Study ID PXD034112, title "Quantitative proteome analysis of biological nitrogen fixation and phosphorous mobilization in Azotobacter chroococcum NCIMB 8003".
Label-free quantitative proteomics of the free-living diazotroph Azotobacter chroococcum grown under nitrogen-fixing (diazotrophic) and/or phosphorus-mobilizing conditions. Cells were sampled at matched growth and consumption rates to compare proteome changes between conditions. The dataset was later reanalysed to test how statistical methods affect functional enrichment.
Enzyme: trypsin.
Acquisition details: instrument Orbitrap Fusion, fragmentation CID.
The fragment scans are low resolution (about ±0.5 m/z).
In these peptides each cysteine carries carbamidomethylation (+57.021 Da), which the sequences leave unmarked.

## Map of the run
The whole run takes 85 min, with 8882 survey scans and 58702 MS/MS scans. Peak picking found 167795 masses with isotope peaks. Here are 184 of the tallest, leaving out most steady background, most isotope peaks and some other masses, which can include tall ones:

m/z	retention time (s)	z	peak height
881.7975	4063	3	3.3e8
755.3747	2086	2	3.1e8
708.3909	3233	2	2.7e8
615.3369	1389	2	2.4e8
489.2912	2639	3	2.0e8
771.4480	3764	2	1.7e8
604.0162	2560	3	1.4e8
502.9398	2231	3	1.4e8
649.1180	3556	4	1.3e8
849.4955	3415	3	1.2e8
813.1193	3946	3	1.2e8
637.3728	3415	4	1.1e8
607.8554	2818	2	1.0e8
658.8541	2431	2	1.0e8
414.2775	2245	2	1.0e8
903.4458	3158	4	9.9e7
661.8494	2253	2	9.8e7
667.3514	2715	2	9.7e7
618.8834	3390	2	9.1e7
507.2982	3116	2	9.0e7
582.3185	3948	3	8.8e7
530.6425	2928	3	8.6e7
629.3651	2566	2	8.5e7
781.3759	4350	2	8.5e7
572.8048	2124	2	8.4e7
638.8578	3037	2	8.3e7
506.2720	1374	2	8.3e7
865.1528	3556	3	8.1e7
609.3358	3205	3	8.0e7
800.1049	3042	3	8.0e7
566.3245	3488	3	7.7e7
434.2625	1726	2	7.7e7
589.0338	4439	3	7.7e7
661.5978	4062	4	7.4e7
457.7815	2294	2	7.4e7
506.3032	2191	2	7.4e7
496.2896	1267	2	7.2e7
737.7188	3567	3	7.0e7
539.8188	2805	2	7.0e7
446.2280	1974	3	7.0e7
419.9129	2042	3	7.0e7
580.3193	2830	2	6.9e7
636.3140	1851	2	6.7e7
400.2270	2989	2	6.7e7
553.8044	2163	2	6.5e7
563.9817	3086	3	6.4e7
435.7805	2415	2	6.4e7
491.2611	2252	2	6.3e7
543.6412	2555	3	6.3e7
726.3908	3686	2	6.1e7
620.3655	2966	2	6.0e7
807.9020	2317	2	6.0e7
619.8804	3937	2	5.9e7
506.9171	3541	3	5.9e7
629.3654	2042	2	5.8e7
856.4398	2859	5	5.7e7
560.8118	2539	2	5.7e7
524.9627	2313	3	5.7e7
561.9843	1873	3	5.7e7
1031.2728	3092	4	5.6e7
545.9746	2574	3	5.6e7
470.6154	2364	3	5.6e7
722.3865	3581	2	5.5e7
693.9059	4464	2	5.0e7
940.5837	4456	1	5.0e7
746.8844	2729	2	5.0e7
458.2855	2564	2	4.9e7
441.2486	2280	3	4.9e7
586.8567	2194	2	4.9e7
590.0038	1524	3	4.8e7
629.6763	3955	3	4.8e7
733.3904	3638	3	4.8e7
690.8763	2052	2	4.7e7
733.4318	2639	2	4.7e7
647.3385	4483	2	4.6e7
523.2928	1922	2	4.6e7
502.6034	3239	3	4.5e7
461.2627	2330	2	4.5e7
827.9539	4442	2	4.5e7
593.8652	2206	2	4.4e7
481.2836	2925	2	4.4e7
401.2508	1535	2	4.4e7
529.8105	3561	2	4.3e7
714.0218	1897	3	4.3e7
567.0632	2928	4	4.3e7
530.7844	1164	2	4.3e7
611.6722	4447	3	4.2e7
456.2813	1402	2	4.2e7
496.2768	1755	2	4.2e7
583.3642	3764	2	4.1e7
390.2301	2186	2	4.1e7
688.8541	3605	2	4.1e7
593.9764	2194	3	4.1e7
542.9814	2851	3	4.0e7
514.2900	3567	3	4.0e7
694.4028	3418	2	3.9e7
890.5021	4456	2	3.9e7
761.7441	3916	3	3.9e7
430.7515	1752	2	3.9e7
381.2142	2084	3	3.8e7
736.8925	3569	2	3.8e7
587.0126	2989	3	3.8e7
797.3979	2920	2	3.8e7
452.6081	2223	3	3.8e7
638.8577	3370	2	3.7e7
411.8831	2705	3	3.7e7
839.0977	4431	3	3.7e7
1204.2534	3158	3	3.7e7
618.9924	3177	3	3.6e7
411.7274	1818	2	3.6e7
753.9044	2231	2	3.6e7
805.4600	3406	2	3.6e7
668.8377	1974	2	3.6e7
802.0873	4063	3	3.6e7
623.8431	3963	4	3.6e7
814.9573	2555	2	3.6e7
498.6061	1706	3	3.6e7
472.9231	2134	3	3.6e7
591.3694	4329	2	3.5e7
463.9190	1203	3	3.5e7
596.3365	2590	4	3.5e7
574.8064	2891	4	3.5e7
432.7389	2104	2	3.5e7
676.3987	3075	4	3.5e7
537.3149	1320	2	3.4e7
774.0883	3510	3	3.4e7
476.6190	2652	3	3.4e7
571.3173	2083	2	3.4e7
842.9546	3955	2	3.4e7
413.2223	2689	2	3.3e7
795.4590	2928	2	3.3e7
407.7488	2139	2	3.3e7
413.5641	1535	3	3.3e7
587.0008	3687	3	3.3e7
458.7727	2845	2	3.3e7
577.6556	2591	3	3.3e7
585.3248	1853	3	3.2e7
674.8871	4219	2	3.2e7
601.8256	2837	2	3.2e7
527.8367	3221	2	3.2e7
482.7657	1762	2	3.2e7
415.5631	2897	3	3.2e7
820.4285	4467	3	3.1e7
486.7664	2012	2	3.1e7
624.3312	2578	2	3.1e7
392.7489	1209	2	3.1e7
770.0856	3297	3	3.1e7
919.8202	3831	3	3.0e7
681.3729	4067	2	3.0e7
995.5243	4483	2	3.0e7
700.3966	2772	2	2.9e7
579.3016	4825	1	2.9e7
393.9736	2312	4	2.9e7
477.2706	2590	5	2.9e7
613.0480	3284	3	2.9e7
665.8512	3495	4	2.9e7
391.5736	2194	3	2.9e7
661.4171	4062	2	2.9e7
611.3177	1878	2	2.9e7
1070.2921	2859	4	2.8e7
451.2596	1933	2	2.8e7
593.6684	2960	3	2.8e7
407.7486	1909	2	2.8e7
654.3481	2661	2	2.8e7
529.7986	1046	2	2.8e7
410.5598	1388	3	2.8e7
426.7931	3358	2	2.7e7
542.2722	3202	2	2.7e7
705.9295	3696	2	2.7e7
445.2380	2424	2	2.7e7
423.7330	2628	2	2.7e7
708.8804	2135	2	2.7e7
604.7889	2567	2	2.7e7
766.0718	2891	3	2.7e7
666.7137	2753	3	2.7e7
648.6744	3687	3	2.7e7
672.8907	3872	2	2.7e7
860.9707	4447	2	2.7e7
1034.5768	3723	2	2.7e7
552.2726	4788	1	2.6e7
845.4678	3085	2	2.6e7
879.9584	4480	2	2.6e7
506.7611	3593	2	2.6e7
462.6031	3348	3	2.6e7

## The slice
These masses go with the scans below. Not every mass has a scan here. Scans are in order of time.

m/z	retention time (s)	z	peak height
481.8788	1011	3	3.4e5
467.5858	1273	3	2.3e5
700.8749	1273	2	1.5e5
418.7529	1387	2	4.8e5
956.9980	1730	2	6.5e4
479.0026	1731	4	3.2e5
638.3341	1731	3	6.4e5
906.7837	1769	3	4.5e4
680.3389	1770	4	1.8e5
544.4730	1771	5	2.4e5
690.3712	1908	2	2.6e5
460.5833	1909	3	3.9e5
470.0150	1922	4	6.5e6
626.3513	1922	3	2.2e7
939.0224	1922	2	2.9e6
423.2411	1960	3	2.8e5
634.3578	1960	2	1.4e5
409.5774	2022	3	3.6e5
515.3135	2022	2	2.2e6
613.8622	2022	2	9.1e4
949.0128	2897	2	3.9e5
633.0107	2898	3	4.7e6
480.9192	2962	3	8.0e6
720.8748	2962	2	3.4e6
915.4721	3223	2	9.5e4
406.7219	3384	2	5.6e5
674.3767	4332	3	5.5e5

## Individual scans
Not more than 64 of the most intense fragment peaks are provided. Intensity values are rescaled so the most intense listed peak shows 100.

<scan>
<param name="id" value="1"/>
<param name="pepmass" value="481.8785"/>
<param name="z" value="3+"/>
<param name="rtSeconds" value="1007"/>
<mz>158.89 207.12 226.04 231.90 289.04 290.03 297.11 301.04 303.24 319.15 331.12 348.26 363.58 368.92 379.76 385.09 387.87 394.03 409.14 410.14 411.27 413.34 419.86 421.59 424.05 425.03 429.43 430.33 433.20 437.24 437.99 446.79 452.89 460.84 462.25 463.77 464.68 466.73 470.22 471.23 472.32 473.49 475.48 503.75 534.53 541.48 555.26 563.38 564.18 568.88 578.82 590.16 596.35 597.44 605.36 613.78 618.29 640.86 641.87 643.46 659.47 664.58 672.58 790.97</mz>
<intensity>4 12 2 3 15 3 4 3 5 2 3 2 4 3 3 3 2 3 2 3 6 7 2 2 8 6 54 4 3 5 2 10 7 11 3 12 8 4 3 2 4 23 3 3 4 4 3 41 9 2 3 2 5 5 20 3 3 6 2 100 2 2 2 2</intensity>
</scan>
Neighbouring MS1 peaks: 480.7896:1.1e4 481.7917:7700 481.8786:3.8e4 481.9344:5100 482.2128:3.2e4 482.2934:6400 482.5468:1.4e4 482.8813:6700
Fragment annotation: 289.04 -> y2 +NR | 460.84 -> y4 +GD | 563.38 -> y10++ | 643.46 -> y11++ +C | 429.43 -> y11+++ | 158.89 -> b2 +SA | 446.79 -> y12-H2O+++
Matches:
1. SACGNVEHQGDNR (about even)

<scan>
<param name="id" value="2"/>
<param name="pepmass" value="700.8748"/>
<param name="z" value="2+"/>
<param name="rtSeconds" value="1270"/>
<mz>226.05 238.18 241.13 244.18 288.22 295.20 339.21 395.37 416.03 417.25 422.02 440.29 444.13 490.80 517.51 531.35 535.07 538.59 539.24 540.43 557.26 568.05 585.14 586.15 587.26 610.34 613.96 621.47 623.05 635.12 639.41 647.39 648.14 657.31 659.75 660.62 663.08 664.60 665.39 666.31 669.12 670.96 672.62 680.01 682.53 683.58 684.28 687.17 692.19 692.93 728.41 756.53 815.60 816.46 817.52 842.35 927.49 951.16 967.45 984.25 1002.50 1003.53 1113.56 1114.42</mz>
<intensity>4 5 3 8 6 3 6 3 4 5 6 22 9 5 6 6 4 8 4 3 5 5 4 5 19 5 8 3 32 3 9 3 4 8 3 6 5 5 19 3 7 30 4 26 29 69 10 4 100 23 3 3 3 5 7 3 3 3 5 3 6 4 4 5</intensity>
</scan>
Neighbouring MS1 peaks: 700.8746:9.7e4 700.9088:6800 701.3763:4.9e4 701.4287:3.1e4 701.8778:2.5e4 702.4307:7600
Fragment annotation: 288.22 -> y2 +LR | 417.25 -> y3 +E | 531.35 -> y4 +N | 816.46 -> y6 +ER | 1002.50 -> y8 +GE | 623.05 -> y10++ +IE | 927.49 -> y7-H2O | 967.45 -> b8-NH3 | 692.19 -> p-H2O++ | 1003.53 -> y8 iso1
Matches:
1. RIEGEERNELR (almost certain)

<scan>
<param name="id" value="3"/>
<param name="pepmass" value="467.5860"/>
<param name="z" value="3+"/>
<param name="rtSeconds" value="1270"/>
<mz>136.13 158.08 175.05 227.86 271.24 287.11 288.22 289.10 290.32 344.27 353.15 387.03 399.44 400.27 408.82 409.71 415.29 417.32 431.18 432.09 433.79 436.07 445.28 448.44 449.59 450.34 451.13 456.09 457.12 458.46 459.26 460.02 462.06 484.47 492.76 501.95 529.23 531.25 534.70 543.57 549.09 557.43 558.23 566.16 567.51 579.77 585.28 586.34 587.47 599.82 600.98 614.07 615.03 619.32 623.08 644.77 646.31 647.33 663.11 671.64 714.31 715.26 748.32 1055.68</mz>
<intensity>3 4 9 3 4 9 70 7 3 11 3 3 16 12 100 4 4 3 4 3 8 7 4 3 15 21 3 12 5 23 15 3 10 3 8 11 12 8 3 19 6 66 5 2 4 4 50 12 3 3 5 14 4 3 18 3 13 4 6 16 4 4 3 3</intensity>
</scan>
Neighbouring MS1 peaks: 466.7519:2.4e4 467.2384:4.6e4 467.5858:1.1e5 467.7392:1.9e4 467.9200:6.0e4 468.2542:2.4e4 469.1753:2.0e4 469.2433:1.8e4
The same neutral mass as scan 2, in a different charge state and at about the same time. The peaks in common include scan 2's y2, y3, y4 and y10++.
Fragment annotation: 175.05 -> y1 +R | 288.22 -> y2 +L | 417.32 -> y3 +E | 531.25 -> y4 +N | 344.27 -> y5++ +R | 408.82 -> y6++ +E | 501.95 -> y8++ +GE | 566.16 -> y9++ +E | 623.08 -> y10++ +I | 456.09 -> b4 | 585.28 -> b5 +E | 714.31 -> b6 +E | 557.43 -> b9++ +RNE | 158.08 -> y1-NH3 | 271.24 -> y2-NH3 | 614.07 -> b10++ or y10-H2O++ | 457.12 -> b4 iso1 | 586.34 -> b5 iso1
Matches:
1. RIEGEERNELR (almost certain)

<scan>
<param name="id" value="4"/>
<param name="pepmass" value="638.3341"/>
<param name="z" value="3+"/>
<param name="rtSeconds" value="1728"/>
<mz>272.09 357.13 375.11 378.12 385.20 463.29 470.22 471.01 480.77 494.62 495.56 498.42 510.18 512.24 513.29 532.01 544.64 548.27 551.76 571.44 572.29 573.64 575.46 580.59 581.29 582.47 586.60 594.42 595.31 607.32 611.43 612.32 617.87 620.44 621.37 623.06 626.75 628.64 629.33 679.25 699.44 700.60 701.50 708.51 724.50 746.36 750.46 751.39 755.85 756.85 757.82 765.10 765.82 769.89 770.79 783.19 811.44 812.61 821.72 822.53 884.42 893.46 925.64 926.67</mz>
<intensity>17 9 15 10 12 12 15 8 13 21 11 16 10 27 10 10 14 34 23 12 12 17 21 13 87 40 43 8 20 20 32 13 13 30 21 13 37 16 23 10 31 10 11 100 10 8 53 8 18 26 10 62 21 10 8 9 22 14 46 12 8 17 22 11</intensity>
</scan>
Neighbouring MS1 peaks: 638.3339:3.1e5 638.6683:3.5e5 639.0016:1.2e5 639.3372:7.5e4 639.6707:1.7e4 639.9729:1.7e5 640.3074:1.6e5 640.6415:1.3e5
Fragment annotation: 375.11 -> y4 | 512.24 -> y5 +H | 611.43 -> y6 +V | 724.50 -> y7 +L | 811.44 -> y8 +S | 925.64 -> y9 +N | 463.29 -> y9++ | 532.01 -> y10++ +H | 708.51 -> y13++ +HDT | 765.10 -> y14++ +L | 821.72 -> y15++ +I | 548.27 -> y15+++ | 581.29 -> y16+++ +V | 272.09 -> b3 +GDV | 385.20 -> b4 +I | 498.42 -> b5 +L | 750.46 -> b7 +HD | 551.76 -> b10++ +THN | 595.31 -> b11++ +S | 701.50 -> b13++ +LV | 769.89 -> b14++ +H | 884.42 -> b17++ +GNG | 594.42 -> y6-NH3 | 586.60 -> b11-H2O++ | 513.29 -> y5 iso1 | 612.32 -> y6 iso1 | 751.39 -> b7 iso1 | 812.61 -> y8 iso1 | 926.67 -> y9 iso1
Matches:
1. GDVILHDTHNSLVHGNGK (almost certain)

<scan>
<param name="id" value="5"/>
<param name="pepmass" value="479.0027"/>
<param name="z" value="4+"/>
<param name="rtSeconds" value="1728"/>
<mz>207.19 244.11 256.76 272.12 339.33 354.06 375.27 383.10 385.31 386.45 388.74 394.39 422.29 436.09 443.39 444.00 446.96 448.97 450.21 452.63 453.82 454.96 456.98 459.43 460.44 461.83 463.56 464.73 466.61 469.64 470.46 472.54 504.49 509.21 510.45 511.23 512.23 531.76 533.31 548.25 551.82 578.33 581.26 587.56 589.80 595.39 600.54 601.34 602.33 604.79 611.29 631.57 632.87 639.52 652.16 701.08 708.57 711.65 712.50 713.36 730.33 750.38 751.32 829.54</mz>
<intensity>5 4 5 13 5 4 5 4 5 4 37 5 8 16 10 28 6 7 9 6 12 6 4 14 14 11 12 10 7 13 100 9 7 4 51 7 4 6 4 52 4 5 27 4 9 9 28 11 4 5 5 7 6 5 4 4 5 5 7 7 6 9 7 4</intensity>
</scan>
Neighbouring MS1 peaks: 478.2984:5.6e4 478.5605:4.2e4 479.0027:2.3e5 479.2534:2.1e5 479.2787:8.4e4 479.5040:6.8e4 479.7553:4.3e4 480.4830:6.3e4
The same neutral mass as scan 4, at another charge and at about the same time. Shared peaks include that scan's b10++, b11++, y4, y6, y9++, y10++, y15+++ and y16+++.
Fragment annotation: 375.27 -> y4 | 611.29 -> y6 +VH | 463.56 -> y9++ +NSL | 531.76 -> y10++ +H | 388.74 -> y11+++ +T | 510.45 -> y14+++ +LHD | 548.25 -> y15+++ +I | 581.26 -> y16+++ +V | 272.12 -> b3 +GDV | 385.31 -> b4 +I | 750.38 -> b7 +LHD | 551.82 -> b10++ +THN | 595.39 -> b11++ +S | 589.80 -> b17+++ | 244.11 -> a3
Matches:
1. GDVILHDTHNSLVHGNGK (almost certain)

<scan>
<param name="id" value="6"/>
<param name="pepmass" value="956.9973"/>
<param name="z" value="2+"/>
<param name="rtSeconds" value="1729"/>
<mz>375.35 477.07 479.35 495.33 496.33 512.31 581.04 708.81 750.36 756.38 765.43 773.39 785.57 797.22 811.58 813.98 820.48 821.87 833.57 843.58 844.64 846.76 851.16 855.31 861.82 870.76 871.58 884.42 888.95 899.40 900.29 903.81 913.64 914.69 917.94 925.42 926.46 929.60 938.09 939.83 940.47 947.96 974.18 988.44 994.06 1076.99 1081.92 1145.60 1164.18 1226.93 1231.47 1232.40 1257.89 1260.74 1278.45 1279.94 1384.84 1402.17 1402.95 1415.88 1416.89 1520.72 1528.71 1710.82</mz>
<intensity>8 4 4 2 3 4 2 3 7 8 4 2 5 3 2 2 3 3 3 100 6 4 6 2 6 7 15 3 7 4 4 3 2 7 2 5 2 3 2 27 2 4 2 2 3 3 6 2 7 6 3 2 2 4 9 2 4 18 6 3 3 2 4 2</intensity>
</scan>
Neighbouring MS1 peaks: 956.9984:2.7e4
The same neutral mass as scan 4, in a different charge state and at about the same time. Recurring here: that scan's b7, y4, y5, y8 and y9.
Fragment annotation: 375.35 -> y4 | 512.31 -> y5 +H | 811.58 -> y8 +SLV | 925.42 -> y9 +N | 1278.45 -> y12 +DTH | 1528.71 -> y14 +LH | 750.36 -> b7 | 988.44 -> b9 +TH | 1145.60 -> y11-H2O | 833.57 -> b8-H2O | 1520.72 -> b14-H2O | 947.96 -> p-H2O++ | 926.46 -> y9 iso1
Matches:
1. GDVILHDTHNSLVHGNGK (almost certain)

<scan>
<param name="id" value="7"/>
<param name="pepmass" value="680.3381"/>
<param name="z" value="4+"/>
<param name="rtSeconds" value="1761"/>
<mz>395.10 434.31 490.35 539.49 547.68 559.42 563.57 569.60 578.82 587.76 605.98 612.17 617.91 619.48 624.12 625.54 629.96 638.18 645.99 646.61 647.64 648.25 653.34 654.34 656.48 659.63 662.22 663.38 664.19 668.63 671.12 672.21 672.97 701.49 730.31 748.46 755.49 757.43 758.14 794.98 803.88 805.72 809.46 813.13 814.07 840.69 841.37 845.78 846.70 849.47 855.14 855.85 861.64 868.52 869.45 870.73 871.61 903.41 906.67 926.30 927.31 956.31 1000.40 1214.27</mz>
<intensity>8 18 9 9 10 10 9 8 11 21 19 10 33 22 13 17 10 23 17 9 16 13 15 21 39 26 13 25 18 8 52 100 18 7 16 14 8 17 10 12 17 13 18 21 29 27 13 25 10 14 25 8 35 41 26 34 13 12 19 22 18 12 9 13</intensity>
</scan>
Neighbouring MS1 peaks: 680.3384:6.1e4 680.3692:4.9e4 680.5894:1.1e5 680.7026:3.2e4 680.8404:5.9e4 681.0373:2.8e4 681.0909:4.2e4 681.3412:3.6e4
Fragment annotation: 730.31 -> y7 | 559.42 -> y10++ +HIH | 656.48 -> y12++ +HG | 748.46 -> y14++ +IA | 813.13 -> y15++ +E | 617.91 -> y17+++ +PE | 868.52 -> b8 | 668.63 -> b12++ | 926.30 -> y17++ or b17++ | 869.45 -> b8 iso1
Matches:
1. VVNVRDANPEEIAHGHIHGEGGHHH (almost certain)

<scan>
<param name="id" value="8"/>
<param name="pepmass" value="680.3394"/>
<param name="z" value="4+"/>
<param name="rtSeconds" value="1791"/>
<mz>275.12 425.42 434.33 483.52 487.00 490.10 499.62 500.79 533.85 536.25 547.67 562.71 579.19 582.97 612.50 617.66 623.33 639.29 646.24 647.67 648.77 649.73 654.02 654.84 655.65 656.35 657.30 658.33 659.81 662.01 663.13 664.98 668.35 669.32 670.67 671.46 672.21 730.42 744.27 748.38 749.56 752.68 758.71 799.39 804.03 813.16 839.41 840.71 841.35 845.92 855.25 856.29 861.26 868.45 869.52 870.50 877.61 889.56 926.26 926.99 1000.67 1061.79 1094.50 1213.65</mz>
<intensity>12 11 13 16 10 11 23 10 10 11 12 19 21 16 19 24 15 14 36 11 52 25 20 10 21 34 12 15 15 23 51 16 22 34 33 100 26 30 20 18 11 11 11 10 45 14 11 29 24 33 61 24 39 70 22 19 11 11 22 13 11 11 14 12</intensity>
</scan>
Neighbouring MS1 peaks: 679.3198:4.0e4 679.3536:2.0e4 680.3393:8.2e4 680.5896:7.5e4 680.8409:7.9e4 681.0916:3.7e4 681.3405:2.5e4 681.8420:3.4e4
Same precursor as scan 7. Shared peaks include scan 7's b8, y7, y12++, y14++ and y15++.
Fragment annotation: 730.42 -> y7 | 434.33 -> y8++ +H | 656.35 -> y12++ | 748.38 -> y14++ +IA | 813.16 -> y15++ +E | 877.61 -> y16++ +E | 868.45 -> b8 | 483.52 -> b9++ +P | 1094.50 -> b10 +E | 612.50 -> b11++ +E | 669.32 -> b12++ +I | 1213.65 -> b23++ | 855.25 -> b24+++ +H | 275.12 -> y2-H2O | 926.26 -> y17++ or b17++ | 869.52 -> b8 iso1
Matches:
1. VVNVRDANPEEIAHGHIHGEGGHHH (almost certain)

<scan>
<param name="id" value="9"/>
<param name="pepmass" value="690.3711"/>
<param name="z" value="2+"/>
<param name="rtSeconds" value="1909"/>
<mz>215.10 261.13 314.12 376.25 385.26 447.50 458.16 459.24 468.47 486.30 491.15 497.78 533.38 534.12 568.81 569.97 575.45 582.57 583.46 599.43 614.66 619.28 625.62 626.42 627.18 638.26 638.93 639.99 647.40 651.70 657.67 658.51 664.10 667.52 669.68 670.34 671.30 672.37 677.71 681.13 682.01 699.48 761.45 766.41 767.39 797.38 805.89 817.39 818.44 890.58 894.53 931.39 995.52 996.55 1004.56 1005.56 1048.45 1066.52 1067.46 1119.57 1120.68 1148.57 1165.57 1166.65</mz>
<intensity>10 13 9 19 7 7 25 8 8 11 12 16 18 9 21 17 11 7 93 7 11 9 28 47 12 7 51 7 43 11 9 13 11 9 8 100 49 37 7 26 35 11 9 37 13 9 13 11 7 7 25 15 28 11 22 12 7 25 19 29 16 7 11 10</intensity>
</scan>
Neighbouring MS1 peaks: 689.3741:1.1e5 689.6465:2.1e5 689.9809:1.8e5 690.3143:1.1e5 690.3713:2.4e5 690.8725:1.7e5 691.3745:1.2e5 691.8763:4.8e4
Fragment annotation: 261.13 -> y2 +NK | 376.25 -> y3 +D | 491.15 -> y4 +D | 619.28 -> y5 +Q | 766.41 -> y6 +F | 894.53 -> y7 +K | 995.52 -> y8 +T | 1066.52 -> y9 +A | 1165.57 -> y10 +V | 583.46 -> y10++ | 215.10 -> b2 +TL | 314.12 -> b3 +V | 385.26 -> b4 +A | 486.30 -> b5 +T | 761.45 -> b7 +KF | 1004.56 -> b9 +QD | 1119.57 -> b10 +D | 1048.45 -> y9-H2O | 1148.57 -> y10-NH3 | 767.39 -> y6 iso1 | 996.55 -> y8 iso1 | 1005.56 -> b9 iso1 | 1067.46 -> y9 iso1 | 1120.68 -> b10 iso1 | 1166.65 -> y10 iso1
Matches:
1. TLVATKFQDDNK (almost certain)

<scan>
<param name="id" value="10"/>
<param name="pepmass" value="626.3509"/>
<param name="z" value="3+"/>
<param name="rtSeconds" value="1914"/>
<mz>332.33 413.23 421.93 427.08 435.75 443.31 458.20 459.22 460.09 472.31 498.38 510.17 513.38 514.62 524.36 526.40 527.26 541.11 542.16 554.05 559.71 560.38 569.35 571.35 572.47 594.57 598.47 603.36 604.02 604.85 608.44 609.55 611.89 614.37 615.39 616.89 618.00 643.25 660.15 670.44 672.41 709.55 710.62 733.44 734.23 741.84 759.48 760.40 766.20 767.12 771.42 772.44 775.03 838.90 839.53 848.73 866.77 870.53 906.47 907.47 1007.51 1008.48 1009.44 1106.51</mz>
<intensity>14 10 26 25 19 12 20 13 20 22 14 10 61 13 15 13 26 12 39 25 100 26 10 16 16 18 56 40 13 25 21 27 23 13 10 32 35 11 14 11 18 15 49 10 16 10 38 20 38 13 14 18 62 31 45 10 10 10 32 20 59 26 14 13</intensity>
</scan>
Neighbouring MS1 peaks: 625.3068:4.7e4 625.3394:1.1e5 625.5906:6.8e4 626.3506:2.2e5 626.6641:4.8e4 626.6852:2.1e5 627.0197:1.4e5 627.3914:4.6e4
Fragment annotation: 332.33 -> y3 +GQK | 460.09 -> y4 +Q | 759.48 -> y7 +EAV | 906.47 -> y8 +F | 1007.51 -> y9 +T | 1106.51 -> y10 +V | 554.05 -> y10++ | 618.00 -> y11++ +K | 710.62 -> y13++ +GQ | 775.03 -> y14++ +E | 838.90 -> y15++ +K | 458.20 -> b4 | 643.25 -> b6 +GQ | 771.42 -> b7 +K | 870.53 -> b8 +V | 435.75 -> b8++ | 660.15 -> b12++ | 709.55 -> b13++ +V | 498.38 -> b5-NH3 | 559.71 -> b10++ or y15+++ | 760.40 -> y7 iso1 | 907.47 -> y8 iso1 | 1008.48 -> y9 iso1
Matches:
1. SLKEGQKVTFEAVQGQK (almost certain)

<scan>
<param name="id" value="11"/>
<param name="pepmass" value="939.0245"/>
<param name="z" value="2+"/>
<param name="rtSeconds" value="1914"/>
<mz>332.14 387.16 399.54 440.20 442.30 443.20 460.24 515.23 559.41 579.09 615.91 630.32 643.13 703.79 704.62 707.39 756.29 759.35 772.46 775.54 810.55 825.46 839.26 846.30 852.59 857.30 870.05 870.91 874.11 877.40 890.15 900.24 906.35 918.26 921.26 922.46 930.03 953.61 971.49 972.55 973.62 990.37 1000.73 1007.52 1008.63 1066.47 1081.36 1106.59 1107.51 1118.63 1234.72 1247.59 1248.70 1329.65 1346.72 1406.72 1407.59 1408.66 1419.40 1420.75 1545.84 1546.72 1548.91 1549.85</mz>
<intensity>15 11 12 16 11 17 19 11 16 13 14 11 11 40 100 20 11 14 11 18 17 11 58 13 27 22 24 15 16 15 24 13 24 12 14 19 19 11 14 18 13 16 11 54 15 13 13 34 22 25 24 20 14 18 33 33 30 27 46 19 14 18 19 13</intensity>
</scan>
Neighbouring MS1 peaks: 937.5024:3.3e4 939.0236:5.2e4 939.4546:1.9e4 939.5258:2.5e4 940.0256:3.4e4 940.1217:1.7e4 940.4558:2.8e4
Same neutral mass as scan 10, in a different charge state and at about the same time. Recurring here: that scan's b6, y3, y4, y7, y8, y9, y10 and y15++.
Fragment annotation: 332.14 -> y3 +GQK | 460.24 -> y4 +Q | 559.41 -> y5 +V | 630.32 -> y6 +A | 759.35 -> y7 +E | 906.35 -> y8 +F | 1007.52 -> y9 +T | 1106.59 -> y10 +V | 1234.72 -> y11 +K | 1419.40 -> y13 +GQ | 1548.91 -> y14 +E | 839.26 -> y15++ +K | 515.23 -> b5 | 643.13 -> b6 +Q | 971.49 -> b9 +KVT | 1118.63 -> b10 +F | 1247.59 -> b11 +E | 1545.84 -> b14 +AVQ | 442.30 -> y4-H2O | 443.20 -> y4-NH3 | 440.20 -> b4-H2O | 852.59 -> b8-H2O | 953.61 -> b9-H2O | 930.03 -> p-H2O++ | 1008.63 -> y9 iso1 | 1107.51 -> y10 iso1 | 1248.70 -> b11 iso1 | 1549.85 -> y14 iso1
Matches:
1. SLKEGQKVTFEAVQGQK (almost certain)

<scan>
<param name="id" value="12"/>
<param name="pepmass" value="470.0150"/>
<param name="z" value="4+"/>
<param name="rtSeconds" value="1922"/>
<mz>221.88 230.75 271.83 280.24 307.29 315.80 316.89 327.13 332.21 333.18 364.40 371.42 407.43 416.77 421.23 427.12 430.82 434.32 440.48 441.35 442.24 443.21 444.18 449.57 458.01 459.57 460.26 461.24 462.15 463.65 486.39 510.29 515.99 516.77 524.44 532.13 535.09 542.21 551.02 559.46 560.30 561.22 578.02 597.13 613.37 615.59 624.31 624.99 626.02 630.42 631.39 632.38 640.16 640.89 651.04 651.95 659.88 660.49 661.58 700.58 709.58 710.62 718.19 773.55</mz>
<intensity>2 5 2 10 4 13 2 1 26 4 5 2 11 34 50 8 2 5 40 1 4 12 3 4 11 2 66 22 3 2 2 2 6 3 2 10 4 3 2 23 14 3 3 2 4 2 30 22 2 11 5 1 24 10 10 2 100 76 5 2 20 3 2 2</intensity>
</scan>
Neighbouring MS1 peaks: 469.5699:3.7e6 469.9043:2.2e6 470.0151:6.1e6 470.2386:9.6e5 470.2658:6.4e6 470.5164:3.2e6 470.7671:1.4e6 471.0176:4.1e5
Same neutral mass as scan 10, in a different charge state and at about the same time. Shared peaks include scan 10's b12++, b13++, y3 and y4.
Fragment annotation: 332.21 -> y3 +GQK | 460.26 -> y4 +Q | 559.46 -> y5 +V | 280.24 -> y5++ | 630.42 -> y6 +A | 315.80 -> y6++ | 486.39 -> b9++ | 624.31 -> b11++ +FE | 416.77 -> b11+++ | 659.88 -> b12++ +A | 440.48 -> b12+++ | 709.58 -> b13++ +V | 773.55 -> b14++ +Q | 442.24 -> y4-H2O | 443.21 -> y4-NH3 | 613.37 -> y6-NH3 | 651.04 -> b12-H2O++ | 444.18 -> y4-NH3 iso1 | 461.24 -> y4 iso1 | 631.39 -> y6 iso1
Matches:
1. SLKEGQKVTFEAVQGQK (almost certain)

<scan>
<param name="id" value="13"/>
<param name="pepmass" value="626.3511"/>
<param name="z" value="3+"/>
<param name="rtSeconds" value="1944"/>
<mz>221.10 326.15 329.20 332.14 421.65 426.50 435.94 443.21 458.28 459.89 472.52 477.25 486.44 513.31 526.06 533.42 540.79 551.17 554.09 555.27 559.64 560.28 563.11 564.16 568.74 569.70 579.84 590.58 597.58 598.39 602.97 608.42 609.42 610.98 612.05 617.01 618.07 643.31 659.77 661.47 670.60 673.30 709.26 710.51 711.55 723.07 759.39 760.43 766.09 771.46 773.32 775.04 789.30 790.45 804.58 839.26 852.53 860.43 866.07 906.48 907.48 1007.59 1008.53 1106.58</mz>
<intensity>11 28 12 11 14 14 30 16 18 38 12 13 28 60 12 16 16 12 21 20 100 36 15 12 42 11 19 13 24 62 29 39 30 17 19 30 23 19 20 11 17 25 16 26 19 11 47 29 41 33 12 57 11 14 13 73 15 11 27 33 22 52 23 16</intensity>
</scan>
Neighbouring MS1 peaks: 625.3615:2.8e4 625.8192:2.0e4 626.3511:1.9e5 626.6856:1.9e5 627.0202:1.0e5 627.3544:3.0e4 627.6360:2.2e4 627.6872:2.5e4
The same precursor as scan 10. Shared peaks include scan 10's y3, y7, y8, y9, y10, y13++, y14++ and y15++.
Fragment annotation: 332.14 -> y3 +GQK | 759.39 -> y7 | 906.48 -> y8 +F | 1007.59 -> y9 +T | 1106.58 -> y10 +V | 710.51 -> y13++ +GQK | 775.04 -> y14++ +E | 839.26 -> y15++ +K | 329.20 -> b3 +SLK | 458.28 -> b4 +E | 643.31 -> b6 +GQ | 771.46 -> b7 +K | 435.94 -> b8++ +V | 486.44 -> b9++ +T | 866.07 -> b16++ | 443.21 -> y4-NH3 | 852.53 -> b8-H2O | 477.25 -> b9-H2O++ | 559.64 -> b10++ or y15+++ | 760.43 -> y7 iso1 | 907.48 -> y8 iso1 | 1008.53 -> y9 iso1
Matches:
1. SLKEGQKVTFEAVQGQK (almost certain)

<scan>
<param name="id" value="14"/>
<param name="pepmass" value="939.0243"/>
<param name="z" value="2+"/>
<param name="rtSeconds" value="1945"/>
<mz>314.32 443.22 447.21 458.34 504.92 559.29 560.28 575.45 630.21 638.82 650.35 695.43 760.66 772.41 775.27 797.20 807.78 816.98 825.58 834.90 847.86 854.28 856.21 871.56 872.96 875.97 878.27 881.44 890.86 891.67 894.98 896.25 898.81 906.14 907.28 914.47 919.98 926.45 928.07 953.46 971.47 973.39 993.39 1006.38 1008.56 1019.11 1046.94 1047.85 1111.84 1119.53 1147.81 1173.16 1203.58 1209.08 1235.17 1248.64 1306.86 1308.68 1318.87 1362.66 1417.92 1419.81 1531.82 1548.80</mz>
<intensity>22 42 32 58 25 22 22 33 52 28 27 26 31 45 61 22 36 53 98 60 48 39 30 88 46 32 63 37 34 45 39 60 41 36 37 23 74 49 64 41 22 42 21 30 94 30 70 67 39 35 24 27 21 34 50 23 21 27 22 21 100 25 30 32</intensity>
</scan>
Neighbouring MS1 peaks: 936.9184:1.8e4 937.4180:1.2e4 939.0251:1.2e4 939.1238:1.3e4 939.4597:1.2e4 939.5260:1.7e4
Same precursor as scan 11. Recurring here: that scan's b9, y5, y6, y13 and y14.
Fragment annotation: 559.29 -> y5 | 630.21 -> y6 +A | 1362.66 -> y12 | 1419.81 -> y13 +G | 1548.80 -> y14 +E | 775.27 -> y14++ | 458.34 -> b4 | 971.47 -> b9 | 1318.87 -> b12 +FEA | 1417.92 -> b13 +V | 314.32 -> y3-H2O
Matches:
1. SLKEGQKVTFEAVQGQK (highly likely)

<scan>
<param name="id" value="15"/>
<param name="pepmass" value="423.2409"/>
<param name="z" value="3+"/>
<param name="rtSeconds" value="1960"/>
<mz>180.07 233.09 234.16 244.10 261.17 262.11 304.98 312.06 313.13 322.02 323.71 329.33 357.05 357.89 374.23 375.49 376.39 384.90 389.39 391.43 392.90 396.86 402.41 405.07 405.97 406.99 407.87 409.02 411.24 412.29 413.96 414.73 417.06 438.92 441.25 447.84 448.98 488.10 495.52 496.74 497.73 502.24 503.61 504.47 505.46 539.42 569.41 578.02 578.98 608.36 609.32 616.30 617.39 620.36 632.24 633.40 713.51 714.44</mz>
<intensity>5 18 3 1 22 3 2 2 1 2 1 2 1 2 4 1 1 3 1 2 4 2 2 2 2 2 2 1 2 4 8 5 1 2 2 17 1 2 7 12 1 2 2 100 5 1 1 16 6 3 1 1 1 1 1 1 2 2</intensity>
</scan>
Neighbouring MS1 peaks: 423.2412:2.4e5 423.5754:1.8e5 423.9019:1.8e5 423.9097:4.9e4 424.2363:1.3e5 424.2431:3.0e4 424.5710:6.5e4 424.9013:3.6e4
Fragment annotation: 608.36 -> y5 | 304.98 -> y5++ | 447.84 -> y8++ +GTQ | 504.47 -> y9++ +L | 578.02 -> y10++ +F | 261.17 -> b2 +IF | 374.23 -> b3 +L | 233.09 -> a2 | 609.32 -> y5 iso1
Matches:
1. IFLGTQPAQHR (almost certain)

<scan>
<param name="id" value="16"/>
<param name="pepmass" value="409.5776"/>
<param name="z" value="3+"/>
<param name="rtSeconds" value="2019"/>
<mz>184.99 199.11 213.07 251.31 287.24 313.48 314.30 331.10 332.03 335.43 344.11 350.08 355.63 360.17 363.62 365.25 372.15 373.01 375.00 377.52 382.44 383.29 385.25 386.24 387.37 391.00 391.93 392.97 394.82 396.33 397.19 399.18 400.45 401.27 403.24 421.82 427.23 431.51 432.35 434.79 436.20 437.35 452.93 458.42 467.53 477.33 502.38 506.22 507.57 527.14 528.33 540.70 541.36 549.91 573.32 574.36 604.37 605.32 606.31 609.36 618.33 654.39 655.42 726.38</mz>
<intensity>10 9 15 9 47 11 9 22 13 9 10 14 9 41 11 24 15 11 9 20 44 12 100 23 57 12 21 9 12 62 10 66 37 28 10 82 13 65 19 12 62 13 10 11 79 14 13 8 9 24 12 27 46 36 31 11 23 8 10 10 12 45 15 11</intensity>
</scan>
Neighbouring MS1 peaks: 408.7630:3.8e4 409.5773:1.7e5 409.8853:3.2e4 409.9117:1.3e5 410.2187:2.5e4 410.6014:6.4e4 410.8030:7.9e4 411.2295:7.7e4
Fragment annotation: 365.25 -> y3 +AFK | 436.20 -> y4 +A | 573.32 -> y5 +H | 287.24 -> y5++ | 421.82 -> y8++ +VGL | 385.25 -> b3 +LRD | 541.36 -> b5 +VG | 654.39 -> b6 +L | 396.33 -> b7++ +H | 467.53 -> b9++ +AA | 387.37 -> b7-H2O++ | 372.15 -> y7++ or y10+++ | 386.24 -> b3 iso1 | 437.35 -> y4 iso1 | 574.36 -> y5 iso1 | 655.42 -> b6 iso1
Matches:
1. LRDVGLHAAFK (almost certain)

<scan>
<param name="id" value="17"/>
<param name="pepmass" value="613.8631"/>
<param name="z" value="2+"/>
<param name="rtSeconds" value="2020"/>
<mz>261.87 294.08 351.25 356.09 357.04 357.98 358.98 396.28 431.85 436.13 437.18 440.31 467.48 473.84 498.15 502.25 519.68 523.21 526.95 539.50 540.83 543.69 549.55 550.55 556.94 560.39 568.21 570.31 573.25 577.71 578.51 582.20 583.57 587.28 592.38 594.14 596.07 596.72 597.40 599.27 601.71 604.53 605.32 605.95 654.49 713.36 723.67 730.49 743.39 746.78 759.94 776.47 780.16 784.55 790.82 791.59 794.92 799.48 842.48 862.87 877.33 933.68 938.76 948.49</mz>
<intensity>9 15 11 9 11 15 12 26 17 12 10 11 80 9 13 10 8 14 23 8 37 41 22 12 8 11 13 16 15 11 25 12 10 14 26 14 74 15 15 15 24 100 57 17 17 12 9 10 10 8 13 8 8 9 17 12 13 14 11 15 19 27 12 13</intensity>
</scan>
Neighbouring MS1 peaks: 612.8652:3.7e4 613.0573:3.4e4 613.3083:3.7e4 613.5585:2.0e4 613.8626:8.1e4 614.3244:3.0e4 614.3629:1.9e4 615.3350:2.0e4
Fragment annotation: 294.08 -> y2 +FK | 573.25 -> y5 +HAA | 743.39 -> y7 +GL | 842.48 -> y8 +V | 654.49 -> b6 | 933.68 -> b9 +HAA | 540.83 -> b10++ +F | 467.48 -> b9++ or b4-NH3 | 604.53 -> p-H2O++
Matches:
1. LRDVGLHAAFK (almost certain)

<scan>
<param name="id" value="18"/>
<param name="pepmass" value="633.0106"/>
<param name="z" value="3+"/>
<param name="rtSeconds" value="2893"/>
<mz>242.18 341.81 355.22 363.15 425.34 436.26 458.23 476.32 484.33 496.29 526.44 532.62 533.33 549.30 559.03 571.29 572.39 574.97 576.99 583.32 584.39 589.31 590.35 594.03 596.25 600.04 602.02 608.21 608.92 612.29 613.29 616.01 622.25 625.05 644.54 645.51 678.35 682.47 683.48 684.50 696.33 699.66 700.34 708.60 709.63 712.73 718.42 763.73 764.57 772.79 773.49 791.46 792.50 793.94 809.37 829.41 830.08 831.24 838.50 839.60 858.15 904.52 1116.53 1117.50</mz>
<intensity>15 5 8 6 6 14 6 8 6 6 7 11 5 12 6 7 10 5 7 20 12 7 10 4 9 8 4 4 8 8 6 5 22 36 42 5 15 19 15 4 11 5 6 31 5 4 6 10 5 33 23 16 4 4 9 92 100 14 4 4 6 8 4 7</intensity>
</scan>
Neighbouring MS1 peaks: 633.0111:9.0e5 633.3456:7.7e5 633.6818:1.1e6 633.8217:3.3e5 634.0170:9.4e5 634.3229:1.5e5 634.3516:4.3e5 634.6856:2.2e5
Fragment annotation: 425.34 -> y3 +IHR | 496.29 -> y4 +A | 583.32 -> y5 +S | 682.47 -> y6 +V | 341.81 -> y6++ | 838.50 -> y8 +GV | 532.62 -> y11++ +PGA | 355.22 -> b4 | 242.18 -> b5++ +Q | 1116.53 -> b12
Matches:
1. TPGVQYTSPGAGVVSAIHR (highly likely)

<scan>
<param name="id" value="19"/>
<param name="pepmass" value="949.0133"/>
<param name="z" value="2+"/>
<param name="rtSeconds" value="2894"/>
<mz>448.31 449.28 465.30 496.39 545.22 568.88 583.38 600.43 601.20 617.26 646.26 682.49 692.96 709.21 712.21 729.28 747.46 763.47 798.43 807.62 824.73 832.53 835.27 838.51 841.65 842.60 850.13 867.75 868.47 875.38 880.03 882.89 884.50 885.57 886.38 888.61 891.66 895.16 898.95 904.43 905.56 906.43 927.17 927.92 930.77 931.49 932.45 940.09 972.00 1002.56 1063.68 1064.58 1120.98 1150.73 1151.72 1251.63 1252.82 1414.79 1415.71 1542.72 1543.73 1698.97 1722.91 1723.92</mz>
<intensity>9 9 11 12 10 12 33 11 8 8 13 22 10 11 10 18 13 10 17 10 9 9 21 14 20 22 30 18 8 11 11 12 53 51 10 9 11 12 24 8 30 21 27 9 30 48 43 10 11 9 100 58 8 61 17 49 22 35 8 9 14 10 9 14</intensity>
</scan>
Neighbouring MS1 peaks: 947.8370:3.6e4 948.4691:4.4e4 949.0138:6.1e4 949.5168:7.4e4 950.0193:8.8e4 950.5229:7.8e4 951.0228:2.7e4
The same neutral mass as scan 18, at another charge and at about the same time. The peaks in common include that scan's y4, y5, y6 and y8.
Fragment annotation: 496.39 -> y4 | 583.38 -> y5 +S | 682.49 -> y6 +V | 838.51 -> y8 +GV | 1063.68 -> y11 +PGA | 1150.73 -> y12 +S | 1251.63 -> y13 +T | 1414.79 -> y14 +Y | 1542.72 -> y15 +Q | 1698.97 -> y17 +GV | 850.13 -> y17++ | 646.26 -> b6 | 747.46 -> b7 +T | 931.49 -> b9 +SP | 1722.91 -> b18 | 763.47 -> y7-H2O | 465.30 -> b5-H2O | 940.09 -> p-H2O++ | 1064.58 -> y11 iso1 | 1151.72 -> y12 iso1 | 1252.82 -> y13 iso1 | 1415.71 -> y14 iso1
Matches:
1. TPGVQYTSPGAGVVSAIHR (almost certain)

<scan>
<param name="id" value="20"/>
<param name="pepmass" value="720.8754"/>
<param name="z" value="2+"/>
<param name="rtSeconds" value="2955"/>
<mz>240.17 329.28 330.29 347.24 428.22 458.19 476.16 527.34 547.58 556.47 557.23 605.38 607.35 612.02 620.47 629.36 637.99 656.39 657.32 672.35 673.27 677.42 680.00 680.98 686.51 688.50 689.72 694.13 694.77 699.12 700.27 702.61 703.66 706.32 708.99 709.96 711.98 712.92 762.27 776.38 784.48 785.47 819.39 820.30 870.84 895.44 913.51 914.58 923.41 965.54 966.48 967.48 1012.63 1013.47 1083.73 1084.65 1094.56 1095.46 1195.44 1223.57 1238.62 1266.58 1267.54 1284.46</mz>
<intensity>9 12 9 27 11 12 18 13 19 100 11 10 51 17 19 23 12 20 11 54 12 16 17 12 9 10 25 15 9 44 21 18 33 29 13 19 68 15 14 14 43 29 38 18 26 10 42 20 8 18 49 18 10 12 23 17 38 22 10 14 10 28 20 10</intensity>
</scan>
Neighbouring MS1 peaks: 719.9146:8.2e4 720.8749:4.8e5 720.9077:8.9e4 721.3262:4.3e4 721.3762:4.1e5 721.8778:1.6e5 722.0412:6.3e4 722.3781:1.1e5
Fragment annotation: 347.24 -> y3 +TAR | 476.16 -> y4 +E | 556.47 -> y9++ | 677.42 -> y11++ +LE | 458.19 -> b4 | 605.38 -> b5 +F | 965.54 -> b8 +FGR | 1094.56 -> b9 +E | 1195.44 -> b10 +T | 1266.58 -> b11 +A | 329.28 -> y3-H2O | 1223.57 -> y10-NH3 | 711.98 -> p-H2O++ | 1095.46 -> b9 iso1 | 1267.54 -> b11 iso1
Matches:
1. SLEQFFGRETAR (almost certain)

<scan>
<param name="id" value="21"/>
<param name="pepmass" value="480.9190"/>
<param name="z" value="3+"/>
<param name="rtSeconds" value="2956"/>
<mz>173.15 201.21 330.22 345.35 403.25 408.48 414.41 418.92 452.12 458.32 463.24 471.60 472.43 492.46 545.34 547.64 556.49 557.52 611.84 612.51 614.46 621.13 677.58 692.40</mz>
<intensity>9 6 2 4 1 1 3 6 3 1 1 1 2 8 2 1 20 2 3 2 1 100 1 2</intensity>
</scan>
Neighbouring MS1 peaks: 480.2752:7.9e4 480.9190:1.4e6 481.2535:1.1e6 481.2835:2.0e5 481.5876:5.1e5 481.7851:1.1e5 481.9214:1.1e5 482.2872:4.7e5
Fragment annotation: 345.35 -> y6++ | 418.92 -> y7++ +F | 492.46 -> y8++ +F | 556.49 -> y9++ +Q | 621.13 -> y10++ +E | 414.41 -> y10+++ | 452.12 -> y11+++ +L | 201.21 -> b2 +SL | 611.84 -> y10-H2O++ | 173.15 -> a2
Matches:
1. SLEQFFGRETAR (almost certain)

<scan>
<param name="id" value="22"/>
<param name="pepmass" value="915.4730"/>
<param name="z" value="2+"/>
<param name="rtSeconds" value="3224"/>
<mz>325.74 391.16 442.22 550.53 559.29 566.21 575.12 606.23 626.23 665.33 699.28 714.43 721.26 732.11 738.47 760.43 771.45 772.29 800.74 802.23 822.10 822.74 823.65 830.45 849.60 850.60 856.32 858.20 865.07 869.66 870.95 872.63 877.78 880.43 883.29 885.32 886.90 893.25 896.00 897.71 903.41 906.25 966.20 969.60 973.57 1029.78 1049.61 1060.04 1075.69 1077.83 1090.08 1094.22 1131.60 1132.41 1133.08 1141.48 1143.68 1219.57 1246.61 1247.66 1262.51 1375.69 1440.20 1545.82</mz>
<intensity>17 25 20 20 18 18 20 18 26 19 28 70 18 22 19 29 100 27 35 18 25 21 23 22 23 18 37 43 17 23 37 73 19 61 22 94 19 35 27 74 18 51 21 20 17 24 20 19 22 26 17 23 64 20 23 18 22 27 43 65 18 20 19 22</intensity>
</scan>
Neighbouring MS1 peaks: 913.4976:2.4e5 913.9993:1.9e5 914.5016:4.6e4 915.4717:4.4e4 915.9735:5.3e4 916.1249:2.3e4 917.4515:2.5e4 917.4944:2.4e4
Fragment annotation: 391.16 -> y3 +DEK | 714.43 -> y6 +PLI | 771.45 -> y7 +G | 872.63 -> y8 +T | 973.57 -> y9 +T | 1131.60 -> y11 +GT | 1246.61 -> y12 +D | 1375.69 -> y13 +E | 1545.82 -> y15 +GL | 830.45 -> y16++ +N | 699.28 -> b7 | 566.21 -> b6-H2O or y11++ | 906.25 -> p-H2O++ | 772.29 -> y7 iso1 | 1132.41 -> y11 iso1
Matches:
1. IGNGLEDGTTTGPLIDEK (almost certain)

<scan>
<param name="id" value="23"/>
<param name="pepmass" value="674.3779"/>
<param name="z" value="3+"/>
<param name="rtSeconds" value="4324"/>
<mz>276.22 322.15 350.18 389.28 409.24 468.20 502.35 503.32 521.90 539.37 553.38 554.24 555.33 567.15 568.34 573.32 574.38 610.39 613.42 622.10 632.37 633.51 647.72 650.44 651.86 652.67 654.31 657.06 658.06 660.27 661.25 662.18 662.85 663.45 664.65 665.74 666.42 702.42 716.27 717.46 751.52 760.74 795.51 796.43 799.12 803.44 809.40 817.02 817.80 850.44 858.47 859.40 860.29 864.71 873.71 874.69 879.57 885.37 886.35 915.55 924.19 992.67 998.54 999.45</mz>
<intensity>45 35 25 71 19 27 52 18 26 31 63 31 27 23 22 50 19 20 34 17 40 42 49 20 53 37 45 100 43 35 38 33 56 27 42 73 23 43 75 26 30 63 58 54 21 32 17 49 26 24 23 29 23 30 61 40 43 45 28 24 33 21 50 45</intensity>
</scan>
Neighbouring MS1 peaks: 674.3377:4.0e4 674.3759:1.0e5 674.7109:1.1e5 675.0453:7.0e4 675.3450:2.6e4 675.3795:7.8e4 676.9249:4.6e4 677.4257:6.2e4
Fragment annotation: 276.22 -> y2 +TR | 389.28 -> y3 +L | 502.35 -> y4 +L | 702.42 -> y6 +EA | 803.44 -> y7 +T | 553.38 -> b11++ | 760.74 -> b15++ | 817.02 -> b16++ +L | 873.71 -> b17++ +L | 924.19 -> b18++ +T | 859.40 -> b9-H2O | 751.52 -> b15-H2O++ | 573.32 -> y5 or y10++ | 660.27 -> b13++ or y12++ | 503.32 -> y4 iso1
Matches:
1. GLAAKDFSSVELTEALLTR (highly likely)

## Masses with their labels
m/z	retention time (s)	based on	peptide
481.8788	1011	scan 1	SACGNVEHQGDNR (uncertain)
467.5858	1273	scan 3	RIEGEERNELR
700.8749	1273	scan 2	RIEGEERNELR
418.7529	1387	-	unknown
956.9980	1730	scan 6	GDVILHDTHNSLVHGNGK
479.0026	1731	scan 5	GDVILHDTHNSLVHGNGK
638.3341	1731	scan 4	GDVILHDTHNSLVHGNGK
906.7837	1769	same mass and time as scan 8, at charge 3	VVNVRDANPEEIAHGHIHGEGGHHH
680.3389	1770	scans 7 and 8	VVNVRDANPEEIAHGHIHGEGGHHH
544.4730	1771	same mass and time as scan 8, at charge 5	VVNVRDANPEEIAHGHIHGEGGHHH
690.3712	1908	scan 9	TLVATKFQDDNK
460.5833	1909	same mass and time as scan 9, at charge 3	TLVATKFQDDNK
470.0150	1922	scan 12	SLKEGQKVTFEAVQGQK
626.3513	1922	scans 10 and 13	SLKEGQKVTFEAVQGQK
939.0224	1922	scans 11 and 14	SLKEGQKVTFEAVQGQK
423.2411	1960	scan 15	IFLGTQPAQHR
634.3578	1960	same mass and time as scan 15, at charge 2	IFLGTQPAQHR
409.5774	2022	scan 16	LRDVGLHAAFK
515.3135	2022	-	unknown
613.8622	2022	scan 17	LRDVGLHAAFK
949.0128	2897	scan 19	TPGVQYTSPGAGVVSAIHR
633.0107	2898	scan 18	TPGVQYTSPGAGVVSAIHR
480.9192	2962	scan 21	SLEQFFGRETAR
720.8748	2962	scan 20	SLEQFFGRETAR
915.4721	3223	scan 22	IGNGLEDGTTTGPLIDEK
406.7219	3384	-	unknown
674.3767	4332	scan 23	GLAAKDFSSVELTEALLTR